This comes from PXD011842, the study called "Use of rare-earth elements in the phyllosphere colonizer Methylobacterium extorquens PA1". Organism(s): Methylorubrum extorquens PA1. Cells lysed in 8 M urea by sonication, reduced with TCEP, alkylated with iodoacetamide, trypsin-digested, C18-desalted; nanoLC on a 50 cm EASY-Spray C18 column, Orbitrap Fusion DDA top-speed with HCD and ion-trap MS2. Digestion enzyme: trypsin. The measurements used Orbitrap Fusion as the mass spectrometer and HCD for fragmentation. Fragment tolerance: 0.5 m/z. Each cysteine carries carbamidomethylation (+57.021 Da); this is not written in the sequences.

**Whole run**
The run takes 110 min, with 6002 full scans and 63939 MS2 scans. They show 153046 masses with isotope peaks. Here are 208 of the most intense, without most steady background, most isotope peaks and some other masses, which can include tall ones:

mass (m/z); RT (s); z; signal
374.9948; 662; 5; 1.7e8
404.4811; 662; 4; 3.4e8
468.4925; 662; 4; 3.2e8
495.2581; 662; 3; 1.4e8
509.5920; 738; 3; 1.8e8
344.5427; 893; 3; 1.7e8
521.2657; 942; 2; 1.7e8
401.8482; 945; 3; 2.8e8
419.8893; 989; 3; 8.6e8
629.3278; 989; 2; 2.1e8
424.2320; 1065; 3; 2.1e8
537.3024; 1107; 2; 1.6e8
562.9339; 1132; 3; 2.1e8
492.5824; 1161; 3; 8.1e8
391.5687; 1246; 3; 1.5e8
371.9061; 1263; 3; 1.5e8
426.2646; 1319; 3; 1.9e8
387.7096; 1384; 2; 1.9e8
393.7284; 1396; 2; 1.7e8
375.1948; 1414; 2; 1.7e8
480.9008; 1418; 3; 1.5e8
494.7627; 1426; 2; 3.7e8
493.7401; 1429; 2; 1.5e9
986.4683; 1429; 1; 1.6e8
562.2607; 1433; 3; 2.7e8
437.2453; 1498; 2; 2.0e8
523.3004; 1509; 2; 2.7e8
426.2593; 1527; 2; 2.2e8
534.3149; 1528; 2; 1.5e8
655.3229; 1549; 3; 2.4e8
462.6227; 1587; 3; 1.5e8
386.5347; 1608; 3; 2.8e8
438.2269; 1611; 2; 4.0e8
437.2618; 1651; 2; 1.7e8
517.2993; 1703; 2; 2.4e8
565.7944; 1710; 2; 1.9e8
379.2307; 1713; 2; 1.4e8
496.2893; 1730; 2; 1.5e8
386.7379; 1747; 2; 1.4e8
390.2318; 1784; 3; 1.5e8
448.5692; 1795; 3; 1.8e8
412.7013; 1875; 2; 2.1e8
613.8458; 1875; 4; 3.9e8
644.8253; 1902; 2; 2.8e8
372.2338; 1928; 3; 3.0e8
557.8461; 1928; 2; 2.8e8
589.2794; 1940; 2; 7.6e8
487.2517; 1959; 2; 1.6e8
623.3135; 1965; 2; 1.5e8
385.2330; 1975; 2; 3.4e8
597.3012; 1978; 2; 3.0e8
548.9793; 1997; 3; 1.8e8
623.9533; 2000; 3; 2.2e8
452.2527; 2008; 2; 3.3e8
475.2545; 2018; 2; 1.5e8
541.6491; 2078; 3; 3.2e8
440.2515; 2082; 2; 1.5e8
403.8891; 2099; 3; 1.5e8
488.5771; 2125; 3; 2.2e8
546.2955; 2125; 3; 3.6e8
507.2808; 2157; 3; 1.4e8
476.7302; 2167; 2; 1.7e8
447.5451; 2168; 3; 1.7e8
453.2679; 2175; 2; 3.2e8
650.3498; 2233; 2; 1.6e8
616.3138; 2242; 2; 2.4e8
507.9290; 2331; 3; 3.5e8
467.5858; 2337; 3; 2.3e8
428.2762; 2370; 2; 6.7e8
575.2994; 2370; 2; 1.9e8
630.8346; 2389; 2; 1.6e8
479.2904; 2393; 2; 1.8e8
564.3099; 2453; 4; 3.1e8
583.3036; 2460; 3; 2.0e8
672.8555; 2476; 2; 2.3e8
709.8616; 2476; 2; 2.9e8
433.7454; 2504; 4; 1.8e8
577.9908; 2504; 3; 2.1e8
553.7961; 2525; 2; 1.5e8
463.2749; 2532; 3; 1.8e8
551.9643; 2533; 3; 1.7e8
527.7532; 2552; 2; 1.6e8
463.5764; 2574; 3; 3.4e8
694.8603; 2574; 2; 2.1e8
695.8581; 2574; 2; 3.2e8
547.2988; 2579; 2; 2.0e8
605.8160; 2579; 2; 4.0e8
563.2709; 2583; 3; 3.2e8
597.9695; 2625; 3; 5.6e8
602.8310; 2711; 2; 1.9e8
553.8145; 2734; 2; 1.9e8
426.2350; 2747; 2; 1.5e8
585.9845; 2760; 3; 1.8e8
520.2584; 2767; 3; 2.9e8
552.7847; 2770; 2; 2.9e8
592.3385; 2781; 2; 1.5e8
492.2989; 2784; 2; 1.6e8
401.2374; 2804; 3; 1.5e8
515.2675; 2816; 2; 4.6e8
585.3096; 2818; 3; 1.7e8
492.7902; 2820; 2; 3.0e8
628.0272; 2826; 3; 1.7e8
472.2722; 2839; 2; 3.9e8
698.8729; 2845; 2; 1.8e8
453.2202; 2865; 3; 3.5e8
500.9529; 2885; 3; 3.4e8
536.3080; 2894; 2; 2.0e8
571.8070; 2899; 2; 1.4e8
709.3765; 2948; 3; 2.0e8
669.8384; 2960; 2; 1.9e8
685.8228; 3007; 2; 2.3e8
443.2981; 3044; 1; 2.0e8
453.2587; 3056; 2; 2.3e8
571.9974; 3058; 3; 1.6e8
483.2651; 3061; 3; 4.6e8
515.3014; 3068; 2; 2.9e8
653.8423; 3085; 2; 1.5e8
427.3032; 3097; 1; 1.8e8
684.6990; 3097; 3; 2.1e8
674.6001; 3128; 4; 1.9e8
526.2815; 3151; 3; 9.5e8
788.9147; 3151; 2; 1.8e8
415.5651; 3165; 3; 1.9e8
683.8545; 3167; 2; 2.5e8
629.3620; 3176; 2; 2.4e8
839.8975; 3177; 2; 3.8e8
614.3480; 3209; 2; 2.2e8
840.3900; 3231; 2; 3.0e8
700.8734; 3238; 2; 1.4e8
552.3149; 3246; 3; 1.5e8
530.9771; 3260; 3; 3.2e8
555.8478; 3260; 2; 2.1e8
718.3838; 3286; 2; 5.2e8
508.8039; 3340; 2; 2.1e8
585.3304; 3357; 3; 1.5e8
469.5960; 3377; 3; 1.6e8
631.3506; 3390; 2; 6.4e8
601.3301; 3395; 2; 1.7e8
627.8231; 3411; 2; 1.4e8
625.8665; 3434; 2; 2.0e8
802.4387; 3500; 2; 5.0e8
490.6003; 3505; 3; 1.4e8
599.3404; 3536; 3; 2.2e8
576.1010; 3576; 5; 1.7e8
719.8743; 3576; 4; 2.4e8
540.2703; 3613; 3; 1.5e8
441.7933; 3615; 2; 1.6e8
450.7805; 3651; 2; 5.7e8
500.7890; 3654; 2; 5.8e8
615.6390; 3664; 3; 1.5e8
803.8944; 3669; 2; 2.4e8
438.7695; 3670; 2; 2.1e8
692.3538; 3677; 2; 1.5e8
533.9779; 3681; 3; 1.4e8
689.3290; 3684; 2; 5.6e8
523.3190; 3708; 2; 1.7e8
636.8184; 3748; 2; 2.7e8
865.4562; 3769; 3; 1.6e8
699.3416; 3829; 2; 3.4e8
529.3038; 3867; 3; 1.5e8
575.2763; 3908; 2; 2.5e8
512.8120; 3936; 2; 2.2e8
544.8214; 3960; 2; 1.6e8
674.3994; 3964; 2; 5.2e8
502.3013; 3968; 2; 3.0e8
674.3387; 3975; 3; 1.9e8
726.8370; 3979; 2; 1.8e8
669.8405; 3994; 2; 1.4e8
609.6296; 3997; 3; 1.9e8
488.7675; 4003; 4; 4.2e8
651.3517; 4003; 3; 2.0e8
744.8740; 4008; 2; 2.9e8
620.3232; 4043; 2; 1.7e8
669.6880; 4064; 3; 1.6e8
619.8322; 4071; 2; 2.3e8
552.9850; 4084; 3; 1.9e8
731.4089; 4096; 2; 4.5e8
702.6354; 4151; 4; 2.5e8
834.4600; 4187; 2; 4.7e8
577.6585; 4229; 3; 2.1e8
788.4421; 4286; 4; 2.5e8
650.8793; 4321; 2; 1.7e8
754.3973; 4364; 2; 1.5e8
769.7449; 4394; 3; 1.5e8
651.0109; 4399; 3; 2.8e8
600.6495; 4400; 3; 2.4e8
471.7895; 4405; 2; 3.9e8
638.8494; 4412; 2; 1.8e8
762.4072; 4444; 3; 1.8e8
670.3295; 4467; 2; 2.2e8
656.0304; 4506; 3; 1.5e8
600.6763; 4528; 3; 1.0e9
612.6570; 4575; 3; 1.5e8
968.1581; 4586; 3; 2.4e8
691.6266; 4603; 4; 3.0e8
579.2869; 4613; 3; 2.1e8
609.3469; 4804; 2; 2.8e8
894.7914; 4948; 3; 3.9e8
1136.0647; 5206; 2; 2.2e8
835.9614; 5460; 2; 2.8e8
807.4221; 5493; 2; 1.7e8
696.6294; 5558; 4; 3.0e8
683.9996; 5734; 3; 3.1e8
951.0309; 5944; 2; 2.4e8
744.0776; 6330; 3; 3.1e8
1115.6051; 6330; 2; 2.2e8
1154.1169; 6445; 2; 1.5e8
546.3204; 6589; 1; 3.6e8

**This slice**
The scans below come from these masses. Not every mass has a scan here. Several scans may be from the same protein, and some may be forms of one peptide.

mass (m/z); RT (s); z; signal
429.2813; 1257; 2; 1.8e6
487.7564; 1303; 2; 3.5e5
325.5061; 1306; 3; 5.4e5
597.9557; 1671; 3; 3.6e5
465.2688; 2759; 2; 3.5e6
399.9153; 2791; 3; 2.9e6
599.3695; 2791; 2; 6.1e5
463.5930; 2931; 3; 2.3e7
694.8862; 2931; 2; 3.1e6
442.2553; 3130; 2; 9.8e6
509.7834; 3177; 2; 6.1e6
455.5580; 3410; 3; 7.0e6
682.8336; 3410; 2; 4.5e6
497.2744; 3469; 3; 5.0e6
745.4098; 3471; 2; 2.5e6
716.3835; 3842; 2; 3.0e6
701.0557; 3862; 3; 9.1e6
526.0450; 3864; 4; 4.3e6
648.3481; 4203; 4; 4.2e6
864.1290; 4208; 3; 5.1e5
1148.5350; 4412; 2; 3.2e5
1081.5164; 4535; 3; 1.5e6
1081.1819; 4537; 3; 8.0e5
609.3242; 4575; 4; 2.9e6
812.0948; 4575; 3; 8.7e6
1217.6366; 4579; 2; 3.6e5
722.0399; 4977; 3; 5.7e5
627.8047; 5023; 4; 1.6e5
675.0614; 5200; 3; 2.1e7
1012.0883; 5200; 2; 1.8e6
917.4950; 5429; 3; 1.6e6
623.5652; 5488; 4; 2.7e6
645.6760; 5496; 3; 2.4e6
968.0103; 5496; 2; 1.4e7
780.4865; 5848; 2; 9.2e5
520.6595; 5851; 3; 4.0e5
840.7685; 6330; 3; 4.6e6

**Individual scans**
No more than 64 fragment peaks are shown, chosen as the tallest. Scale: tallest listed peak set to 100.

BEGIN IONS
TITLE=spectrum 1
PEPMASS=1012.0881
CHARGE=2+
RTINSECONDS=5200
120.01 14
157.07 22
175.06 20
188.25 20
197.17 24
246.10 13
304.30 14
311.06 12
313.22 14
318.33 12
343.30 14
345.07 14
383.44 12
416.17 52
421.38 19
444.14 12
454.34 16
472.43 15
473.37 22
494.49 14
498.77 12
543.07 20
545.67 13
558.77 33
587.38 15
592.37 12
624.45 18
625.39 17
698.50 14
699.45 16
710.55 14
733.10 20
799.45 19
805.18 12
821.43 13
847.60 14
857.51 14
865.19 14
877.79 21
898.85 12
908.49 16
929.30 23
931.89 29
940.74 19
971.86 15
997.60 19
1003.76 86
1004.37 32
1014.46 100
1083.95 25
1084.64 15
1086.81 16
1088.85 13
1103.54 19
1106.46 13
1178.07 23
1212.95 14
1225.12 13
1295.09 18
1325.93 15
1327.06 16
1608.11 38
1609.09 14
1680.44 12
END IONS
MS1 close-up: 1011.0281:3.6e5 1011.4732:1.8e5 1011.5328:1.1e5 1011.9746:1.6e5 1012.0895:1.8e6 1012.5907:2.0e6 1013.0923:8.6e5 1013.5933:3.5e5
Top hit: AVVSANRLELLQIAEAVAR [confident, 99%]
Peak identities:
416.17,y4
1608.11,b15
1083.95,y10
877.79,y16^2
175.06,y1
940.74,b9
1295.09,b12
1327.06,y12+i
1325.93,y12
857.51,y8
1609.09,b15+i
698.50,b7
1212.95,y11
545.67,y5
246.10,y2

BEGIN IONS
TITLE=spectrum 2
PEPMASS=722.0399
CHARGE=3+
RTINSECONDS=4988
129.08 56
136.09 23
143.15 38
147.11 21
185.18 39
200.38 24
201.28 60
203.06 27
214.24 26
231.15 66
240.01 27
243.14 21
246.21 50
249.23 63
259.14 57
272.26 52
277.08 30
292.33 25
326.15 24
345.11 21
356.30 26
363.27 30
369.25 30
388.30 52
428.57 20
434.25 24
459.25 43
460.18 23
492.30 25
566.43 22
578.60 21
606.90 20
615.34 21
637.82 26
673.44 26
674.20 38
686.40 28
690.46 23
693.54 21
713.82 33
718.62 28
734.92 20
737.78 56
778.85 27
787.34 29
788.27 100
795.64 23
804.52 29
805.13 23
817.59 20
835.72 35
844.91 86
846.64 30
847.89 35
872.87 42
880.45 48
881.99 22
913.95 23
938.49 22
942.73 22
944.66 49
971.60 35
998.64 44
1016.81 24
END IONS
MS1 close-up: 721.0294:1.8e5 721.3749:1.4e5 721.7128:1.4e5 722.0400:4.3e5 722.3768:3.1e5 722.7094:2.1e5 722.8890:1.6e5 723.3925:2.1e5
Top hit: EFEALTAEKEGIEGLLASEK [confident, 99%]
Peak identities:
788.27,y15^2
844.91,y16^2
249.23,a2
259.14,b2-18 or y2-17
737.78,y14^2
129.08,y1-18
944.66,y18^2
880.45,y17^2
846.64,y8
363.27,y3
277.08,b2
637.82,y12^2
434.25,y4
147.11,y1
345.11,y3-18

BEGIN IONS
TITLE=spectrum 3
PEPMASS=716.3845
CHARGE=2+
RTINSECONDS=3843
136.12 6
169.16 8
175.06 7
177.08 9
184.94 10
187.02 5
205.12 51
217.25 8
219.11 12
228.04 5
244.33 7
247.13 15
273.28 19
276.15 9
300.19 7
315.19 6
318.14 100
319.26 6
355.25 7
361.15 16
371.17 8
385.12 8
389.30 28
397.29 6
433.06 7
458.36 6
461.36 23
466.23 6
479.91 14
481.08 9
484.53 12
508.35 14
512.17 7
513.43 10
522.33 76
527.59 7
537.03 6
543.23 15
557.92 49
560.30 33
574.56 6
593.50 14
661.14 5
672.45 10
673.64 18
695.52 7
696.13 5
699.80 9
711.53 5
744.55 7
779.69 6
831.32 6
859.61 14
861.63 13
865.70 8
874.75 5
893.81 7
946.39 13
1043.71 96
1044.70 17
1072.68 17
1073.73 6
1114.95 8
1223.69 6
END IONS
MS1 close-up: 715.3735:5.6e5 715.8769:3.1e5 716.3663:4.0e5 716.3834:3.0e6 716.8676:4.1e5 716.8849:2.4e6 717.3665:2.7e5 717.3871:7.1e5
Top hit: GFIAPSDALVANTR [confident, 99%]
Peak identities:
318.14,b3
1043.71,y10
522.33,y10^2
205.12,b2
557.92,y11^2
560.30,y5
389.30,b4
461.36,y4
673.64,y6
1044.70,y10+i
361.15,a4
543.23,y5-17
859.61,y8
946.39,y9
513.43,y10-18^2
177.08,a2
276.15,y2
371.17,b4-18
744.55,y7
300.19,b3-18
175.06,y1
458.36,a5
187.02,b2-18

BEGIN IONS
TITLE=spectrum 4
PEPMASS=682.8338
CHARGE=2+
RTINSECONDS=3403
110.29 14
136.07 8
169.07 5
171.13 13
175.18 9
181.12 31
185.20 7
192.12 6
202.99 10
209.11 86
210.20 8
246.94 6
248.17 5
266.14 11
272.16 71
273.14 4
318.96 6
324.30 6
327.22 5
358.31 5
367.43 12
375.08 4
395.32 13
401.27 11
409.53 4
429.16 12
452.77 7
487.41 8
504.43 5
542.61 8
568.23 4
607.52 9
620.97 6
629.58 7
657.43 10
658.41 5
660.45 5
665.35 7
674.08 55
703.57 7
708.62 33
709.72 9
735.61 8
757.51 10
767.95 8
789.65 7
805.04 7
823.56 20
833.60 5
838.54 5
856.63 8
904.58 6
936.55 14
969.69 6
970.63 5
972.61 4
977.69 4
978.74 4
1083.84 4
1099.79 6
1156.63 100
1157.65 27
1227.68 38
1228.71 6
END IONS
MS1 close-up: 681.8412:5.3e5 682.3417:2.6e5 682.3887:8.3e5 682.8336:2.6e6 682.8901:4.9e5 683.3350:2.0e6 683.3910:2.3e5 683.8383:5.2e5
Top hit: HAGYLDGFELSR [confident, 99%]
Peak identities:
1156.63,y10
209.11,b2
674.08,prec-18^2
1227.68,y11
708.62,y6
181.12,a2
1157.65,y10+i
823.56,y7
936.55,y8
429.16,b4
401.27,a4
266.14,b3
657.43,b6
709.72,y6+i
175.18,y1
136.07,immonium Y
487.41,y4-17
1228.71,y11+i
1099.79,y9
504.43,y4
358.31,y3-17
658.41,b6+i
972.61,b9-18

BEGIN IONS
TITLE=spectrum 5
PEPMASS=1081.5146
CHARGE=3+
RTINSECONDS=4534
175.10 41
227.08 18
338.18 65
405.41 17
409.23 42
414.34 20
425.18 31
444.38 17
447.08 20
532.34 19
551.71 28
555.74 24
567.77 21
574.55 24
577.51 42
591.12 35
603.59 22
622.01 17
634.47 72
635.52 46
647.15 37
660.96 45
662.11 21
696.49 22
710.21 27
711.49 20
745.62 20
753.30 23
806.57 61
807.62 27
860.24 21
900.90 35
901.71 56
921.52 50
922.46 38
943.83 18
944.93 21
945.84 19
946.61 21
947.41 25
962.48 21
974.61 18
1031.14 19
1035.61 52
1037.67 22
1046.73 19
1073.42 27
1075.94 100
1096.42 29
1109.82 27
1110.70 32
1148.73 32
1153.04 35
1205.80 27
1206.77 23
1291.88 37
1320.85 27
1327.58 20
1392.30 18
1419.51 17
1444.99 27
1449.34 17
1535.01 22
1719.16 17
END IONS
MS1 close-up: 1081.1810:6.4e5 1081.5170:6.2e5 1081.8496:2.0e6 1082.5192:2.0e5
Top hit: LSQDFAQ[Deamidated]RYPLVDGQGNFGNIDGDGPAAYR [likely, 75%]; LSQDFAQRYPLVDGQGNFGNIDGDGPAAYR as its M+1 isotope [unlikely, 5%]; anything else [unlikely, 20%]
Peak identities, assuming the first:
1075.94,prec-18^3
634.47,y6
338.18,y2
806.57,y8
921.52,y9
660.96,b11^2
409.23,y3
577.51,y5
175.10,y1
1110.70,b9
1148.73,y11 or y22^2
1096.42,b20-18^2
1205.80,y12
1320.85,b11
807.62,y8+i
947.41,b8
555.74,b9^2
1206.77,y12+i
1535.01,b29^2 or b13
603.59,y12^2
444.38,b4

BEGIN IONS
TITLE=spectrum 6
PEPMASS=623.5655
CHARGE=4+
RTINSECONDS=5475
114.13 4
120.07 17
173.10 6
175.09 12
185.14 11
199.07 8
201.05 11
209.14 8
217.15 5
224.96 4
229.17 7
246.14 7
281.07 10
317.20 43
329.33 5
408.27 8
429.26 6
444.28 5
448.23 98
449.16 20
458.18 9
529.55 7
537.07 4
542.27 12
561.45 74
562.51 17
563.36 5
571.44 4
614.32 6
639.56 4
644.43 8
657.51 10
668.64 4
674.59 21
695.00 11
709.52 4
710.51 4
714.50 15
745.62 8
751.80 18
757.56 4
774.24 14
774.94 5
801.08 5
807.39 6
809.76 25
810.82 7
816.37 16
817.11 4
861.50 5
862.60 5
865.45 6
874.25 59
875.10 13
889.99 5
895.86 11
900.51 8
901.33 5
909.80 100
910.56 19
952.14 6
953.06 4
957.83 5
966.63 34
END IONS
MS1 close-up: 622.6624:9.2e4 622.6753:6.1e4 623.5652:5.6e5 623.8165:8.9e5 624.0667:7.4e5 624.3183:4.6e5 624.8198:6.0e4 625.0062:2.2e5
Compared with scan 4, this peptide measures about 1126.58 Da heavier. Shared peaks include scan 4's b2, b4 and y1.
Top hit: HAGYLDGFELSRAEAEALIMAAR [confident, 99%]
Peak identities:
909.80,b17^2
448.23,y4
561.45,y5
874.25,b16^2 or y8
317.20,y3
809.76,b15^2
674.59,y6
449.16,y4+i
751.80,y14^2
120.07,immonium F
562.51,y5+i
816.37,y15^2
714.50,b7
774.24,b14^2
542.27,b5
175.09,y1
695.00,y13^2
281.07,y5^2
657.51,b6 or y6-17
644.43,b18^3
900.51,b17-18^2
209.14,b2
745.62,y7
229.17,y2-17
246.14,y2
429.26,b4
861.50,b8
709.52,b13^2

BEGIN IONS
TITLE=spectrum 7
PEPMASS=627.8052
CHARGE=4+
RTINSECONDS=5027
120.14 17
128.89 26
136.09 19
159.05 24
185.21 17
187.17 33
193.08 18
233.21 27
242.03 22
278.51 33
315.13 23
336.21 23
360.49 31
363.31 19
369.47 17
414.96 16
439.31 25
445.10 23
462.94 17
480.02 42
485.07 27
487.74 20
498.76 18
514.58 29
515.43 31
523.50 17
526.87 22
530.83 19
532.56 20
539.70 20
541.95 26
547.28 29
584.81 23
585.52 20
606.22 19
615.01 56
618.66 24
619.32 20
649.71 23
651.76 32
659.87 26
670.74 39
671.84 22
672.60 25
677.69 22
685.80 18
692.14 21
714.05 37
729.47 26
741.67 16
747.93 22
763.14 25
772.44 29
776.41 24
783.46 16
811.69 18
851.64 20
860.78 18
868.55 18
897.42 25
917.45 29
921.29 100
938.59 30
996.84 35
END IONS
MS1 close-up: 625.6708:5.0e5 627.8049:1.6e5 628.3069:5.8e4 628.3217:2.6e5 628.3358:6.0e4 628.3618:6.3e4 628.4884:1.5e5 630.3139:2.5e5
Top hit: no peptide assigned

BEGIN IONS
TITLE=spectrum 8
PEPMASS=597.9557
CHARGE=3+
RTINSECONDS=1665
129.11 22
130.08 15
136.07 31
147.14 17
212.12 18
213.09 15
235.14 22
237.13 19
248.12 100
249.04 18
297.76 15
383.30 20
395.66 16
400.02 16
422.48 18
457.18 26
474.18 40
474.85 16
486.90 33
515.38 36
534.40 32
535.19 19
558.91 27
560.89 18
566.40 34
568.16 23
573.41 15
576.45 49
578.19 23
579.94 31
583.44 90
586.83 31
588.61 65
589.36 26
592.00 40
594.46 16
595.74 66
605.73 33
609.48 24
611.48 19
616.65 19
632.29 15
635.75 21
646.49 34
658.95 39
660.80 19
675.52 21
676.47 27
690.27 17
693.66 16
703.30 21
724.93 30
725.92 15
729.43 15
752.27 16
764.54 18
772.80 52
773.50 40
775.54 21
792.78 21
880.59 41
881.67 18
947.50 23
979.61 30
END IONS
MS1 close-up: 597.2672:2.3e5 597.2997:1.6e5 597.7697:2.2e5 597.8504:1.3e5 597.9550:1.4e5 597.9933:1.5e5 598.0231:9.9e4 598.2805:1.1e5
Top hit: SRYGAETDVHAEIDTK [confident, 99%]
Peak identities:
248.12,y2
772.80,b14^2
880.59,b8
592.00,prec-18^3
658.95,b12^2
646.49,b6-18
605.73,y5
136.07,immonium Y
979.61,b9
676.47,y6
558.91,b10^2
383.30,b7^2
881.67,b8+i
147.14,y1
693.66,y13^2
594.46,b11^2

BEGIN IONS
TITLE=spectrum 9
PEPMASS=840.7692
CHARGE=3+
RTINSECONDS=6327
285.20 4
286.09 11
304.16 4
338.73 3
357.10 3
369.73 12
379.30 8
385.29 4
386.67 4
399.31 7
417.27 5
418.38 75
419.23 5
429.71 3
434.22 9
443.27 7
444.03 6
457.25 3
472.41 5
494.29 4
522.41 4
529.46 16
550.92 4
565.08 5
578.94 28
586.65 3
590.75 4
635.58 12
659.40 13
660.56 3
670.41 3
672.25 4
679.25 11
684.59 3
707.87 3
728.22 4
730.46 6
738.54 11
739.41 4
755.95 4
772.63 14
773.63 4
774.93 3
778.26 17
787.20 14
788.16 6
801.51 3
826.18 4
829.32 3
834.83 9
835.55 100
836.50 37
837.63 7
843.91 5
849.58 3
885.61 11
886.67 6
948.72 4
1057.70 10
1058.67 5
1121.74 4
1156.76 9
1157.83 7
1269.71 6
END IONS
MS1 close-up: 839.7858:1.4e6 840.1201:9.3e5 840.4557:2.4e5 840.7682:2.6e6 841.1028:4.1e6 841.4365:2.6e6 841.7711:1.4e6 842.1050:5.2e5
Top hit: RYNPGALIGDVISDTLPPFDFGR [confident, 99%]
Peak identities:
835.55,y7
418.38,y7^2
836.50,y7+i
578.94,b11^2
778.26,b15-18^2
529.46,b10^2
787.20,b15^2
772.63,b7
659.40,b6
369.73,y6^2
635.58,b12^2
679.25,b13^2
738.54,y6
885.61,b8
1057.70,b10
434.22,b3
1156.76,b11
379.30,y3
1157.83,b11+i
886.67,b8+i
1058.67,b10+i
417.27,b3-17
739.41,y6+i
948.72,y8
773.63,b7+i
494.29,y4
660.56,b6+i

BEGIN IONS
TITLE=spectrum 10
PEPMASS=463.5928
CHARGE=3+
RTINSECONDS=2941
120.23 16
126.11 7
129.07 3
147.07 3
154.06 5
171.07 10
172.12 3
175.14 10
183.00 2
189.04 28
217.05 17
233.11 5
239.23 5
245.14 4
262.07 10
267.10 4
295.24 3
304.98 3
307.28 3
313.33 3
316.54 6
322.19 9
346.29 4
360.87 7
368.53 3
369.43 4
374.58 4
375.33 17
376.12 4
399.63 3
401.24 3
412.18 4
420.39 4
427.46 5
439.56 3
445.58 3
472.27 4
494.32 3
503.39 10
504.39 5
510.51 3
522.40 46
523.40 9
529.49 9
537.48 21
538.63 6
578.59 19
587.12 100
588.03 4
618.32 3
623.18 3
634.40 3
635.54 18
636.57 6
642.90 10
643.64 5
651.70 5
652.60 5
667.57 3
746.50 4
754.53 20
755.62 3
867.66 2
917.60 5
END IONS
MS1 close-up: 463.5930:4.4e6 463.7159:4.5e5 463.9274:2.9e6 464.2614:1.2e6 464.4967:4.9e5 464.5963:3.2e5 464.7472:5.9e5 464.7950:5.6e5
Top hit: SEVRGPQIFLSR [confident, 99%]
Peak identities:
587.12,y10^2
522.40,y4
189.04,a2
537.48,y9^2
754.53,b7
635.54,y5
217.05,b2
375.33,y3
120.23,immonium F
262.07,y2 or y4^2
175.14,y1
529.49,b5
523.40,y4+i
636.57,y5+i
917.60,y8
651.70,y11^2
472.27,b4
755.62,b7+i
867.66,b8

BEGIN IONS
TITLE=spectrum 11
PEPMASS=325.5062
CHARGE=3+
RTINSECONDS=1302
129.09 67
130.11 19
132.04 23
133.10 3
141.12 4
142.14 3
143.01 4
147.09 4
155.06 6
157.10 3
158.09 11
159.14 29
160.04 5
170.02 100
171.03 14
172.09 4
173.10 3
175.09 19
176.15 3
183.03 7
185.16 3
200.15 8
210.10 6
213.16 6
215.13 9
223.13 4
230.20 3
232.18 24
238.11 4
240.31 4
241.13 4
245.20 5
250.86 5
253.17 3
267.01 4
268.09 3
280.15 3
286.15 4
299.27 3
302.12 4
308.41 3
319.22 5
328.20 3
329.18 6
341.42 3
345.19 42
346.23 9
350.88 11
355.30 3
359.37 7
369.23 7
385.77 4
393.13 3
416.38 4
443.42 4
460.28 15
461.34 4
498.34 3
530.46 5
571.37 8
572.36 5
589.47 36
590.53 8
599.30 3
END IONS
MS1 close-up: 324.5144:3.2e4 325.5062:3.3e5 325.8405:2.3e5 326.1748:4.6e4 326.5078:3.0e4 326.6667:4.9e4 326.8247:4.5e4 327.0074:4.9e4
Top hit: WAKEDLGR [probable, 95%]
Peak identities:
345.19,y3
589.47,y5
159.14,immonium W
232.18,y2
175.09,y1
460.28,y4
158.09,y1-17
215.13,y2-17
590.53,y5+i
461.34,y4+i

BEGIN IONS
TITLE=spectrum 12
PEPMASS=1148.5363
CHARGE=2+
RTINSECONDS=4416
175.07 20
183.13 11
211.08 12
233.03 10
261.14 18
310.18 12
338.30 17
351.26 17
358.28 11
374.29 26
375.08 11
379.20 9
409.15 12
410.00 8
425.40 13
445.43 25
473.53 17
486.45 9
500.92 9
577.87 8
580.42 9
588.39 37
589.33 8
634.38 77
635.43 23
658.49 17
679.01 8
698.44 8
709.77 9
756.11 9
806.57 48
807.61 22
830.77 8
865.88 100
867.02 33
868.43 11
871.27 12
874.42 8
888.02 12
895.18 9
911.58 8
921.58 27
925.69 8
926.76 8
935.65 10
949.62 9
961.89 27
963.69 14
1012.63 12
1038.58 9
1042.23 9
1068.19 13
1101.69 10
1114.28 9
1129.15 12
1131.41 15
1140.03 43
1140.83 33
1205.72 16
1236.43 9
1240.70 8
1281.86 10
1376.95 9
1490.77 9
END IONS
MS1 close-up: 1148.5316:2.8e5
Top hit: YPLVDGQGNFGNIDGDGPAAYR [confident, 99%]
Peak identities:
634.38,y6
806.57,y8
1140.03,prec-18^2
588.39,b5
921.58,y9
374.29,b3
445.43,a4
635.43,y6+i
807.61,y8+i
175.07,y1
261.14,b2
473.53,b4
338.30,y2
1205.72,y12
409.15,y3
233.03,a2
1490.77,b14
589.33,b5+i

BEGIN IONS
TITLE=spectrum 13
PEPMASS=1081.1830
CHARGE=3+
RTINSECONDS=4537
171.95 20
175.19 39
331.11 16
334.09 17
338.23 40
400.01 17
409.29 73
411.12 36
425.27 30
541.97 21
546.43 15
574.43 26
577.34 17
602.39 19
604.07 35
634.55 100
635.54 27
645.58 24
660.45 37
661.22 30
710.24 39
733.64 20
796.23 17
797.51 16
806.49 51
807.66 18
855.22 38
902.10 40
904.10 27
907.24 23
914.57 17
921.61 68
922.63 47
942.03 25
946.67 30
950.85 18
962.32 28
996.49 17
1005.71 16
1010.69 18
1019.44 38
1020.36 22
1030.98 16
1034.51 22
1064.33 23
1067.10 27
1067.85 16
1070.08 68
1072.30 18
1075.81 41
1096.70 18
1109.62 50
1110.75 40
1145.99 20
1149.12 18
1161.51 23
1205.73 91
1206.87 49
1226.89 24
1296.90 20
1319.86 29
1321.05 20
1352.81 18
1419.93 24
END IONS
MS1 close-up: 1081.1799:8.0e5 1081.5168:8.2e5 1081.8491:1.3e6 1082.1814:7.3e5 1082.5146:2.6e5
Compared with scan 12, the neutral mass is about 945.47 Da heavier. Recurring here: scan 12's y1, y2, y3, y6, y8, y9 and y12. Shifted by that mass: that scan's b3 to 1319.86 (b11 here).
Top hit: LSQDFAQRYPLVDGQGNFGNIDGDGPAAYR [confident, 99%]
Peak identities:
634.55,y6
1205.73,y12
409.29,y3
921.61,y9
806.49,y8
1109.62,b9
1206.87,y12+i
922.63,y9+i
1110.75,b9+i
338.23,y2
175.19,y1
710.24,b12^2
1019.44,b18^2
855.22,y17^2
660.45,b11^2
604.07,b10^2
946.67,b8
1319.86,b11
962.32,y19^2
635.54,y6+i
1067.10,y21^2
574.43,b5-17
1226.89,y23^2
1161.51,b21^2
1034.51,y10
1321.05,b11+i
807.66,y8+i
1352.81,y13
796.23,b14^2
577.34,y5

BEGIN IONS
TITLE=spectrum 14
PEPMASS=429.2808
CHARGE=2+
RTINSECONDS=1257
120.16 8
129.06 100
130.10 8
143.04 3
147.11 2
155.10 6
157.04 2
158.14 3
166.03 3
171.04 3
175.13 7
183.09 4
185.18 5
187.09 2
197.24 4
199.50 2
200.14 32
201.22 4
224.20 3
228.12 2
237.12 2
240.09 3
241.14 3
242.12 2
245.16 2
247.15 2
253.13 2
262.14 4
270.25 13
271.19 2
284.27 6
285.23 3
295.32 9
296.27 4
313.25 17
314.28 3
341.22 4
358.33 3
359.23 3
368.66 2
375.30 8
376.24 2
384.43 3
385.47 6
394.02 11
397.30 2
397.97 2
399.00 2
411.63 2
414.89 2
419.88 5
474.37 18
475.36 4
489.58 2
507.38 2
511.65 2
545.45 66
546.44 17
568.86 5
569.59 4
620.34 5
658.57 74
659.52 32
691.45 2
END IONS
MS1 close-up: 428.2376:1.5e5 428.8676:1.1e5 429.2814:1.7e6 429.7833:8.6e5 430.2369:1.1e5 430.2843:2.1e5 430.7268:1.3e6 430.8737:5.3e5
Top hit: AKIAVISR [confident, 99%]
Peak identities:
658.57,y6
545.45,y5
659.52,y6+i
200.14,b2
474.37,y4
313.25,b3
546.44,y5+i
394.02,y7^2
295.32,b3-18
375.30,y3
175.13,y1
262.14,y2
475.36,y4+i
183.09,b2-17
384.43,b4
158.14,y1-17
376.24,y3+i
245.16,y2-17

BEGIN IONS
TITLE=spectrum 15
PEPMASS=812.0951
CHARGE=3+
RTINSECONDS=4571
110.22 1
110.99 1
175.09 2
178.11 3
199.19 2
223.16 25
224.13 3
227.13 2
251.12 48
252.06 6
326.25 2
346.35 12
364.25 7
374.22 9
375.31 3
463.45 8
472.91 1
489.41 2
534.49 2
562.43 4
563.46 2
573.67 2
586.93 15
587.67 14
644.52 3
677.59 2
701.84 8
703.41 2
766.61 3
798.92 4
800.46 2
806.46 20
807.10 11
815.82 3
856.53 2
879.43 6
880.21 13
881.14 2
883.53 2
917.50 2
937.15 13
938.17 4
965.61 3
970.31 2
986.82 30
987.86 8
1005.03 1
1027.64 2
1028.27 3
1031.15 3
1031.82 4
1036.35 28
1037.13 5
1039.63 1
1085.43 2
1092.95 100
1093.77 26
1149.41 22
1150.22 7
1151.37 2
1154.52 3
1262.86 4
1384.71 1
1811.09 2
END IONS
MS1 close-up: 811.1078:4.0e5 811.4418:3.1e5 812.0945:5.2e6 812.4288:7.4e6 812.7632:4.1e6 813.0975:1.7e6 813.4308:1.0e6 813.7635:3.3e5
Top hit: HLLVVDQVENDAREITLDQAR [confident, 99%]
Peak identities:
1092.95,y19^2
251.12,b2
986.82,y17^2
1036.35,y18^2
223.16,a2
1149.41,y20^2
586.93,y10^2 or y15^3
937.15,y16^2
346.35,b3-18
374.22,y3
701.84,y12^2
463.45,b4
364.25,b3
879.43,y15^2
562.43,b5
1031.15,b18^2
644.52,y11^2
375.31,y3+i
677.59,b6
175.09,y1
703.41,y6

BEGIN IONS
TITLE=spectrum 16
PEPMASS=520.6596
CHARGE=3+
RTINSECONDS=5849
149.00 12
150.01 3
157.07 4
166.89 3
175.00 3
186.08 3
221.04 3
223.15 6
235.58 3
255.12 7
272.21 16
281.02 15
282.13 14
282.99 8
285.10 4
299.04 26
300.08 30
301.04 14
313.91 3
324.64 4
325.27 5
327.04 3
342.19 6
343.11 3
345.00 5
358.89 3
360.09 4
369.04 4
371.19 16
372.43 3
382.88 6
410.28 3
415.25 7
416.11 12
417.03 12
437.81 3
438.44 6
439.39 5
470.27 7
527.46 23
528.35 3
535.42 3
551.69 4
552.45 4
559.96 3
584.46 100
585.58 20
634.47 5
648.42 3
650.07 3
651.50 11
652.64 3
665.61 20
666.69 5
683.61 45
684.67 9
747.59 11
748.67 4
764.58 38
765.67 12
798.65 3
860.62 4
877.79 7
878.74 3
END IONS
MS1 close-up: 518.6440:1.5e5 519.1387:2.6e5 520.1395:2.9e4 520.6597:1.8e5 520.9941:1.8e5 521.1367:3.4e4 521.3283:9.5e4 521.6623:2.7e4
Top hit: IPLNLNVLVGGVVPR [confident, 99%]
Peak identities:
584.46,y6
683.61,y7
764.58,b7
527.46,y5
585.58,y6+i
665.61,b6
272.21,y2
371.19,y3
765.67,b7+i
684.67,y7+i
877.79,b8
470.27,y4
438.44,b4
666.69,b6+i
878.74,b8+i
528.35,y5+i

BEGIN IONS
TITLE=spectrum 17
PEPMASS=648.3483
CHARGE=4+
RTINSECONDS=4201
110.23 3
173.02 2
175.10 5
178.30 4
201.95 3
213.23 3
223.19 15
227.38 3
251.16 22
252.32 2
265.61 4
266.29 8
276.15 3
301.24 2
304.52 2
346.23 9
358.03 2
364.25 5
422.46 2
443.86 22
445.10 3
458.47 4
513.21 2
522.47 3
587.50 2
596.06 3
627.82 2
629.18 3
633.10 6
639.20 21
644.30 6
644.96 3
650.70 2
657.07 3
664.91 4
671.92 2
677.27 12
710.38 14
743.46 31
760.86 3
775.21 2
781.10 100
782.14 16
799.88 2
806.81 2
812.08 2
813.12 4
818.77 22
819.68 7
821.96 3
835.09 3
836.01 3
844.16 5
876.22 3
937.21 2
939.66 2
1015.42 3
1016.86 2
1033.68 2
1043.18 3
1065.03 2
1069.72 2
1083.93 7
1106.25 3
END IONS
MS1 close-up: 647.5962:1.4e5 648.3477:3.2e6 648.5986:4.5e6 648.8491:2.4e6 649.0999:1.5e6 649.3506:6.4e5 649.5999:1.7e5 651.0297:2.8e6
Compared with scan 15, this peptide measures about 156.10 Da heavier. Shared peaks include scan 15's b2, b3 and y1.
Top hit: HLLVVDQVENDAREITLDQARR [confident, 99%]
Peak identities:
781.10,y20^3
743.46,y19^3
818.77,y21^3
251.16,b2
443.86,y11^3 or b8-18^2
223.19,a2
710.38,y18^3
677.27,b6 or y17^3
346.23,b3-18
364.25,b3
844.16,y14^2
175.10,y1
664.91,y11^2

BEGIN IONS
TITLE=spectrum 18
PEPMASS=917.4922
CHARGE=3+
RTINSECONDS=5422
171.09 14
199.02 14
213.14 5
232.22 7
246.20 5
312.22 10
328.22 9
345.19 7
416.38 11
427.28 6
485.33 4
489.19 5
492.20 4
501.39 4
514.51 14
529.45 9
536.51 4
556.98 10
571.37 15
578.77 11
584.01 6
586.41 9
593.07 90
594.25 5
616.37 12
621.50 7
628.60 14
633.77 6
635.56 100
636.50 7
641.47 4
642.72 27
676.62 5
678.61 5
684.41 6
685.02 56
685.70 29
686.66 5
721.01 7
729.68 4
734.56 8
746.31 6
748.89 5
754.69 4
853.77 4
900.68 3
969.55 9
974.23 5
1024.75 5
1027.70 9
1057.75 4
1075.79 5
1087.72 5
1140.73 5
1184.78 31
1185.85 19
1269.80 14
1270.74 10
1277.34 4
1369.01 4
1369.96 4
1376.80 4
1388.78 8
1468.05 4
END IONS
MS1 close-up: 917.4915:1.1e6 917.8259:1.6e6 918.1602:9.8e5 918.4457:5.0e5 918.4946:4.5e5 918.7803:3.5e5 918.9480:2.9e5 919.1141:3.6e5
Top hit: VVLDEEADRIEVVVPDDQLSLAIGR [confident, 99%]
Peak identities:
635.56,b11^2
593.07,y11^2
685.02,b12^2
1184.78,y11
642.72,y12^2
1185.85,y11+i
171.09,a2
514.51,b9^2
1269.80,b11
199.02,b2
616.37,y6
416.38,y4
1270.74,b11+i
312.22,b3
328.22,y3-17
1027.70,b9
529.45,y5
734.56,b13^2
345.19,y3
232.22,y2
427.28,b4
1087.72,y10
1024.75,y19-18^2
1140.73,b10
1468.05,b13
729.68,y7

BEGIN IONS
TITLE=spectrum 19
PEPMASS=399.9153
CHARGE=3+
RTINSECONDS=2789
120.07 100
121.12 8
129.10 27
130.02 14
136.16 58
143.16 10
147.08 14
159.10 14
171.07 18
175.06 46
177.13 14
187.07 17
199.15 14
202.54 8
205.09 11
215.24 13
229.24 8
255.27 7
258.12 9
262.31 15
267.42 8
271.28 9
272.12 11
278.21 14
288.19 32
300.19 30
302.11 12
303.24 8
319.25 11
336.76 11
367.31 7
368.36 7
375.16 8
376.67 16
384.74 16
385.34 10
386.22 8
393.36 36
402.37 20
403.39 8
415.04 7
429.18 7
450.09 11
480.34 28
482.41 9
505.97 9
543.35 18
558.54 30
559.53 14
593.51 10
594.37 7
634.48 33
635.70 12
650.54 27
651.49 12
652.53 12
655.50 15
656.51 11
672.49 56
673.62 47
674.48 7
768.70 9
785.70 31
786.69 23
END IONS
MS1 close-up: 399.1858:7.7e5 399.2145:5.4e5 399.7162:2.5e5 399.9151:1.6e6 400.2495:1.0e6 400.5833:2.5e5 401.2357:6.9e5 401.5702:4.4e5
Top hit: IGEILNGVVKR [confident, 99%]
Peak identities:
672.49,y6
175.06,y1
393.36,y7^2
785.70,y7
300.19,b3
558.54,y5
402.37,y3
171.07,b2
187.07,y5^3
559.53,y5+i
450.09,y8^2
336.76,y6^2
143.16,a2
385.34,y3-17 or a4

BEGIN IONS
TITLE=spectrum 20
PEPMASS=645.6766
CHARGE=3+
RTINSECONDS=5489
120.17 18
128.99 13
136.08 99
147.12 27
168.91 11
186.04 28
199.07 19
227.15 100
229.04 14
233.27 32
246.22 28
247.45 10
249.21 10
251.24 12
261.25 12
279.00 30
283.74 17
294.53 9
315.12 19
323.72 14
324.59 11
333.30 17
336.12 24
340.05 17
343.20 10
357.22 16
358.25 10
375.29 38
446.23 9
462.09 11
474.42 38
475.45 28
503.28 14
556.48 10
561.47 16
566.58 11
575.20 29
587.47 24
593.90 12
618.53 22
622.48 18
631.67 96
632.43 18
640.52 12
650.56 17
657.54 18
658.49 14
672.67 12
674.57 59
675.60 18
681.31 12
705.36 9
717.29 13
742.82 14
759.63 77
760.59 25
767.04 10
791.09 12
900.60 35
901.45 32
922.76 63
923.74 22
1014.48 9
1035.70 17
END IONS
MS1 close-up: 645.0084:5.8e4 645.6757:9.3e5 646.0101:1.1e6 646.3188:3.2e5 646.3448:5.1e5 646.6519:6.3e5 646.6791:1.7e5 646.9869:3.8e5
Top hit: LFGQEVPEIYDGIVEVK [confident, 99%]
Peak identities:
136.08,immonium Y
631.67,y11^2
759.63,y7
922.76,y8
674.57,b6
474.42,y4
375.29,y3
900.60,b8
233.27,a2
575.20,b5
246.22,y2
147.12,y1
760.59,y7+i
587.47,y5
923.74,y8+i
675.60,b6+i
120.17,immonium F
1035.70,y9
357.22,y3-18
261.25,b2
681.31,y12^2
462.09,y8^2
446.23,b4
294.53,y5^2

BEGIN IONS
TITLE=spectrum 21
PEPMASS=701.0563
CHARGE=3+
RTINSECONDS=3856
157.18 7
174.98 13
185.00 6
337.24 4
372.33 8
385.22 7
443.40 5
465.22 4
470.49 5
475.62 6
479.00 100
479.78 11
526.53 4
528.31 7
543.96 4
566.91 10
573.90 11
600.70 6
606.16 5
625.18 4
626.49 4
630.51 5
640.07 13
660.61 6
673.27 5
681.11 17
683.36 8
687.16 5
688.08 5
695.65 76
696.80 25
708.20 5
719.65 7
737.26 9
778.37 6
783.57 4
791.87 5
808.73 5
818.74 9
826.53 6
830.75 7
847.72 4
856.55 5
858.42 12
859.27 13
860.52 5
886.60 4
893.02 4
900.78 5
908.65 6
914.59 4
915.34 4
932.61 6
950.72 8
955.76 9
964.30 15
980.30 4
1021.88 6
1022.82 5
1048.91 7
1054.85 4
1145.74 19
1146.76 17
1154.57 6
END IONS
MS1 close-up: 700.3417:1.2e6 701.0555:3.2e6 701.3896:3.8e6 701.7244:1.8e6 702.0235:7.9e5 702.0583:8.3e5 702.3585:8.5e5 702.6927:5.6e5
Top hit: RVEYGNVIVDLGRGEGIVR [probable, 90%]
Peak identities:
479.00,y9^2
1145.74,b10
964.30,b18^2 or y18-18^2
859.27,y16^2
174.98,y1
858.42,b16^2
818.74,b7
719.65,b6
826.53,y8-17
630.51,y6

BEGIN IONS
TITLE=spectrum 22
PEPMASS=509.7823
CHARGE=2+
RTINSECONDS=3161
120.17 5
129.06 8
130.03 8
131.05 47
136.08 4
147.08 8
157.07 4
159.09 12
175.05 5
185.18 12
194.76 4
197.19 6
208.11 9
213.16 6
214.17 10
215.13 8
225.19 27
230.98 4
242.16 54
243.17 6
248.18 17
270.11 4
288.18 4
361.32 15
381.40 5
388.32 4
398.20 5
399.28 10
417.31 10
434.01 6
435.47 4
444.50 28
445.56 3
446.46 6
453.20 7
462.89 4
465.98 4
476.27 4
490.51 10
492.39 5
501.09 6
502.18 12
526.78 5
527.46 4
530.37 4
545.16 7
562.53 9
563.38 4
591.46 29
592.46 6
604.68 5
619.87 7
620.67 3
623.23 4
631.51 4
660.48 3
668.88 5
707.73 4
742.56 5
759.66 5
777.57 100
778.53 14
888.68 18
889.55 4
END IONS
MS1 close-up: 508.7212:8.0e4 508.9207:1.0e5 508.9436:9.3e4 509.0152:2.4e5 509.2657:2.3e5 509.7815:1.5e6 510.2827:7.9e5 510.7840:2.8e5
Top hit: LQWTEITK [confident, 99%]
Peak identities:
777.57,y6
242.16,b2
591.46,y5
444.50,y7-18^2
225.19,b2-17
248.18,y2
361.32,y3
778.53,y6+i
159.09,immonium W
214.17,a2
490.51,y4
147.08,y1
130.03,y1-17
592.46,y5+i

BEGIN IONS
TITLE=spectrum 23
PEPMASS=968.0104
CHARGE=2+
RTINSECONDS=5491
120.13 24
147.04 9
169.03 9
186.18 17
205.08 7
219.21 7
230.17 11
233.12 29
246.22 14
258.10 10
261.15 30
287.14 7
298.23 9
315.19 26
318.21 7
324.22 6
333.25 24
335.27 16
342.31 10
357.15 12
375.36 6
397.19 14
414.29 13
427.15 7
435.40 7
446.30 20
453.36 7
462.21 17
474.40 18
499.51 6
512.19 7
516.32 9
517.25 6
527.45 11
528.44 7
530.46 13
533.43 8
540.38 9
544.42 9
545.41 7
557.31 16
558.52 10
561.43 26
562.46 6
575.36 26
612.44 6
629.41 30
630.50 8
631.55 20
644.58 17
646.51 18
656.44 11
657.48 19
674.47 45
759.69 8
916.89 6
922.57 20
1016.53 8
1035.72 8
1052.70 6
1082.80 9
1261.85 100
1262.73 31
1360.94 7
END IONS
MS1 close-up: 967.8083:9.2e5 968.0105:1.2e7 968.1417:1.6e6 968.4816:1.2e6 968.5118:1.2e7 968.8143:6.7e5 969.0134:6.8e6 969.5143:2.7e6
Same neutral mass as scan 20, in a different charge state and at about the same time. The peaks in common include that scan's y1, y2, y3, y4, y7, y8, y9 and y11^2.
Top hit: LFGQEVPEIYDGIVEVK [confident, 99%]
Peak identities:
1261.85,y11
674.47,b6
1262.73,y11+i
261.15,b2
233.12,a2
575.36,b5
120.13,immonium F
631.55,y11^2
446.30,b4
922.57,y8
657.48,b6-17
646.51,a6
474.40,y4
644.58,y6
557.31,b5-18
246.22,y2
656.44,b6-18
147.04,y1
1035.72,y9
759.69,y7
318.21,b3
1360.94,y12
375.36,y3

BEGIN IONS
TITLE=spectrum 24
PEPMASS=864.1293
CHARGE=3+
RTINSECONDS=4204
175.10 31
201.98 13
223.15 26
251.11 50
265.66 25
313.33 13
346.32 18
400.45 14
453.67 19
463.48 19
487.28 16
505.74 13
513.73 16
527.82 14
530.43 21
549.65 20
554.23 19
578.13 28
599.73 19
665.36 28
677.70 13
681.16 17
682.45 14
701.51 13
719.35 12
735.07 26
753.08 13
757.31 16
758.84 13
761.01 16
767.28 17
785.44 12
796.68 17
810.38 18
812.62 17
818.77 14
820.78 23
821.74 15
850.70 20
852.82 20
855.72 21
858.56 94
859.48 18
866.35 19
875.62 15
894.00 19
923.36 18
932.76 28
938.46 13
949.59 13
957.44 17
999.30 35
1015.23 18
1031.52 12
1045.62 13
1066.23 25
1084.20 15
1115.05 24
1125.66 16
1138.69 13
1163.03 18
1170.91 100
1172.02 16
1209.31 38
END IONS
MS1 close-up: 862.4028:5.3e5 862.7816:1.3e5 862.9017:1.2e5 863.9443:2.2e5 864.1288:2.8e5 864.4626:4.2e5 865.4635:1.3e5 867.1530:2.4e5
Same neutral mass as scan 17, in a different charge state and at about the same time. The peaks in common include scan 17's b2, y1, y11^2 and y21^3.
Top hit: HLLVVDQVENDAREITLDQARR [confident, 99%]
Peak identities:
1170.91,y20^2
858.56,prec-18^3
251.11,b2
175.10,y1
665.36,y11^2
223.15,a2
530.43,y4
463.48,b4
866.35,b15^2
346.32,b3-18
1015.23,y17^2
957.44,y16^2
818.77,y21^3
313.33,y2-18

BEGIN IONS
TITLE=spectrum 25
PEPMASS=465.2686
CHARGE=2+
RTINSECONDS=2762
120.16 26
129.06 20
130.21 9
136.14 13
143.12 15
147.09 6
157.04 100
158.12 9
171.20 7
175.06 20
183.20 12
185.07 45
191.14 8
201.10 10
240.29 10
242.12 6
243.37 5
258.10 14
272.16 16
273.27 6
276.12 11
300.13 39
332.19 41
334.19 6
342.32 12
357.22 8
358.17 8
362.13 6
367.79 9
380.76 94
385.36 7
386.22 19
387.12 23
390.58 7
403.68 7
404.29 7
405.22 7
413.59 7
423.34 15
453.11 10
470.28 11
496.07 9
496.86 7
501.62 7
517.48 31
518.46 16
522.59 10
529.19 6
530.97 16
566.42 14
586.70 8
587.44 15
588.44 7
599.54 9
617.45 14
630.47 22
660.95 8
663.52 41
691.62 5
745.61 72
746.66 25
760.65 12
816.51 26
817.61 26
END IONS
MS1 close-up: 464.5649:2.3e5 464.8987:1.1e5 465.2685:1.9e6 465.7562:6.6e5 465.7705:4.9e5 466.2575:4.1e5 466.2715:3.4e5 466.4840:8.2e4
Top hit: LADLLQEK [confident, 99%]
Peak identities:
157.04,a2
745.61,y6
185.07,b2
300.13,b3
517.48,y4
816.51,y7
746.66,y6+i
630.47,y5
386.22,y3-18
272.16,a3
276.12,y2
404.29,y3
385.36,a4
147.09,y1

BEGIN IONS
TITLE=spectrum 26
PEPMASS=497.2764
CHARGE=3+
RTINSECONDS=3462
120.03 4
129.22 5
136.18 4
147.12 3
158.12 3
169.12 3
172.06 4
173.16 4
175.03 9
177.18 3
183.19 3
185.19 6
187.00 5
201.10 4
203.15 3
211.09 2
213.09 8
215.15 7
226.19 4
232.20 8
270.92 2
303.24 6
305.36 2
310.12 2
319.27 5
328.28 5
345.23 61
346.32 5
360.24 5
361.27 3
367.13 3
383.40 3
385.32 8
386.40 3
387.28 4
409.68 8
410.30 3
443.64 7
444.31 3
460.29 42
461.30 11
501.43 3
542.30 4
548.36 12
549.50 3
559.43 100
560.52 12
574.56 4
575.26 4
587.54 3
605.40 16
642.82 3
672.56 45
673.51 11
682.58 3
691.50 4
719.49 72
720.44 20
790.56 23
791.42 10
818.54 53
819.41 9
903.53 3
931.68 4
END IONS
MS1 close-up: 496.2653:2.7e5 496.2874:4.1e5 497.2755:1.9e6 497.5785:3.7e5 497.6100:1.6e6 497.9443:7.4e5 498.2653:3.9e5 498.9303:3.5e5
Compared with scan 21, the neutral mass is about 611.34 Da lighter. Recurring here: that scan's b6, b7 and y1.
Top hit: RVEYGNVIVDLGR [confident, 99%]
Peak identities:
559.43,y5
719.49,b6
345.23,y3
818.54,b7
672.56,y6
460.29,y4
720.44,b6+i
605.40,b5
560.52,y5+i
548.36,b4
673.51,y6+i
461.30,y4+i
175.03,y1
819.41,b7+i
232.20,y2
409.68,b7^2
385.32,b3
303.24,b5^2
360.24,b6^2
931.68,b8
136.18,immonium Y
549.50,b4+i

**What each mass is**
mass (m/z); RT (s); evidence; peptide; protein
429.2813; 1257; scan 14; AKIAVISR; nusA
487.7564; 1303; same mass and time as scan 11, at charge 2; WAKEDLGR; parC
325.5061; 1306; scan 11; WAKEDLGR; parC
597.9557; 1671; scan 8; SRYGAETDVHAEIDTK; nusA
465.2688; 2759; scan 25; LADLLQEK; parC
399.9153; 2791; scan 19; IGEILNGVVKR; nusA
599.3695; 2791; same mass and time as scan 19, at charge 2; IGEILNGVVKR; nusA
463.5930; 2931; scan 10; SEVRGPQIFLSR; nusA
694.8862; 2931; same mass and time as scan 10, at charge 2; SEVRGPQIFLSR; nusA
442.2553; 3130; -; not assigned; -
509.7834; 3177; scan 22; LQWTEITK; parC
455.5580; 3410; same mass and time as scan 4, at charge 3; HAGYLDGFELSR; nusA
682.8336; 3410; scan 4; HAGYLDGFELSR; nusA
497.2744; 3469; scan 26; RVEYGNVIVDLGR; nusA
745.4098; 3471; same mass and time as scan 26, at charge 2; RVEYGNVIVDLGR; nusA
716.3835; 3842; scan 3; GFIAPSDALVANTR; parC
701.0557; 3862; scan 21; RVEYGNVIVDLGRGEGIVR; nusA
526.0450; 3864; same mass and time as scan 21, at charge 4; RVEYGNVIVDLGRGEGIVR; nusA
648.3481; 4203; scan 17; HLLVVDQVENDAREITLDQARR; nusA
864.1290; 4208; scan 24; HLLVVDQVENDAREITLDQARR; nusA
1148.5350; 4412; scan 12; YPLVDGQGNFGNIDGDGPAAYR; parC
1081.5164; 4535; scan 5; LSQDFAQ[Deamidated]RYPLVDGQGNFGNIDGDGPAAYR (uncertain); parC, if the peptide is right
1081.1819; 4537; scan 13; LSQDFAQRYPLVDGQGNFGNIDGDGPAAYR; parC
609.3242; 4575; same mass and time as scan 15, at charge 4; HLLVVDQVENDAREITLDQAR; nusA
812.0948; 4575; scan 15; HLLVVDQVENDAREITLDQAR; nusA
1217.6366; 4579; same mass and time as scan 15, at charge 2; HLLVVDQVENDAREITLDQAR; nusA
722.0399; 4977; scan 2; EFEALTAEKEGIEGLLASEK; parC
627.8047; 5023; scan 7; not assigned; -
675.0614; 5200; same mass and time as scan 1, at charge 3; AVVSANRLELLQIAEAVAR; nusA
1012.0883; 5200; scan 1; AVVSANRLELLQIAEAVAR; nusA
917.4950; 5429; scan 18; VVLDEEADRIEVVVPDDQLSLAIGR; nusA
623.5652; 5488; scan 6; HAGYLDGFELSRAEAEALIMAAR; nusA
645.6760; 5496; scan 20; LFGQEVPEIYDGIVEVK; nusA
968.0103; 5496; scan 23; LFGQEVPEIYDGIVEVK; nusA
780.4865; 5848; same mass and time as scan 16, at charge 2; IPLNLNVLVGGVVPR; parC
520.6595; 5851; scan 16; IPLNLNVLVGGVVPR; parC
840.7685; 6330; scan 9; RYNPGALIGDVISDTLPPFDFGR; nusA

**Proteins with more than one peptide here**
- Scans 1, 4, 6, 8, 9, 10, 14, 15, 17, 18, 19, 20, 21, 23, 24 and 26: 14 peptides of Transcription termination/antitermination protein NusA (nusA, A0A2N9AQV6, Methylorubrum extorquens). These scans cover residues 2-20, 43-58, 67-110, 140-168, 193-204, 213-229, 239-246, 301-325 and 486-508 of its 545 residues.
- Scans 2, 3, 11, 12, 13, 16, 22 and 25: 8 peptides of DNA topoisomerase 4 subunit A (parC, A0A2N9AWJ6, Methylorubrum extorquens). These scans cover residues 97-126, 252-259, 282-289, 335-349, 446-473 and 619-632 of its 748 residues. Scan 5 may belong here too.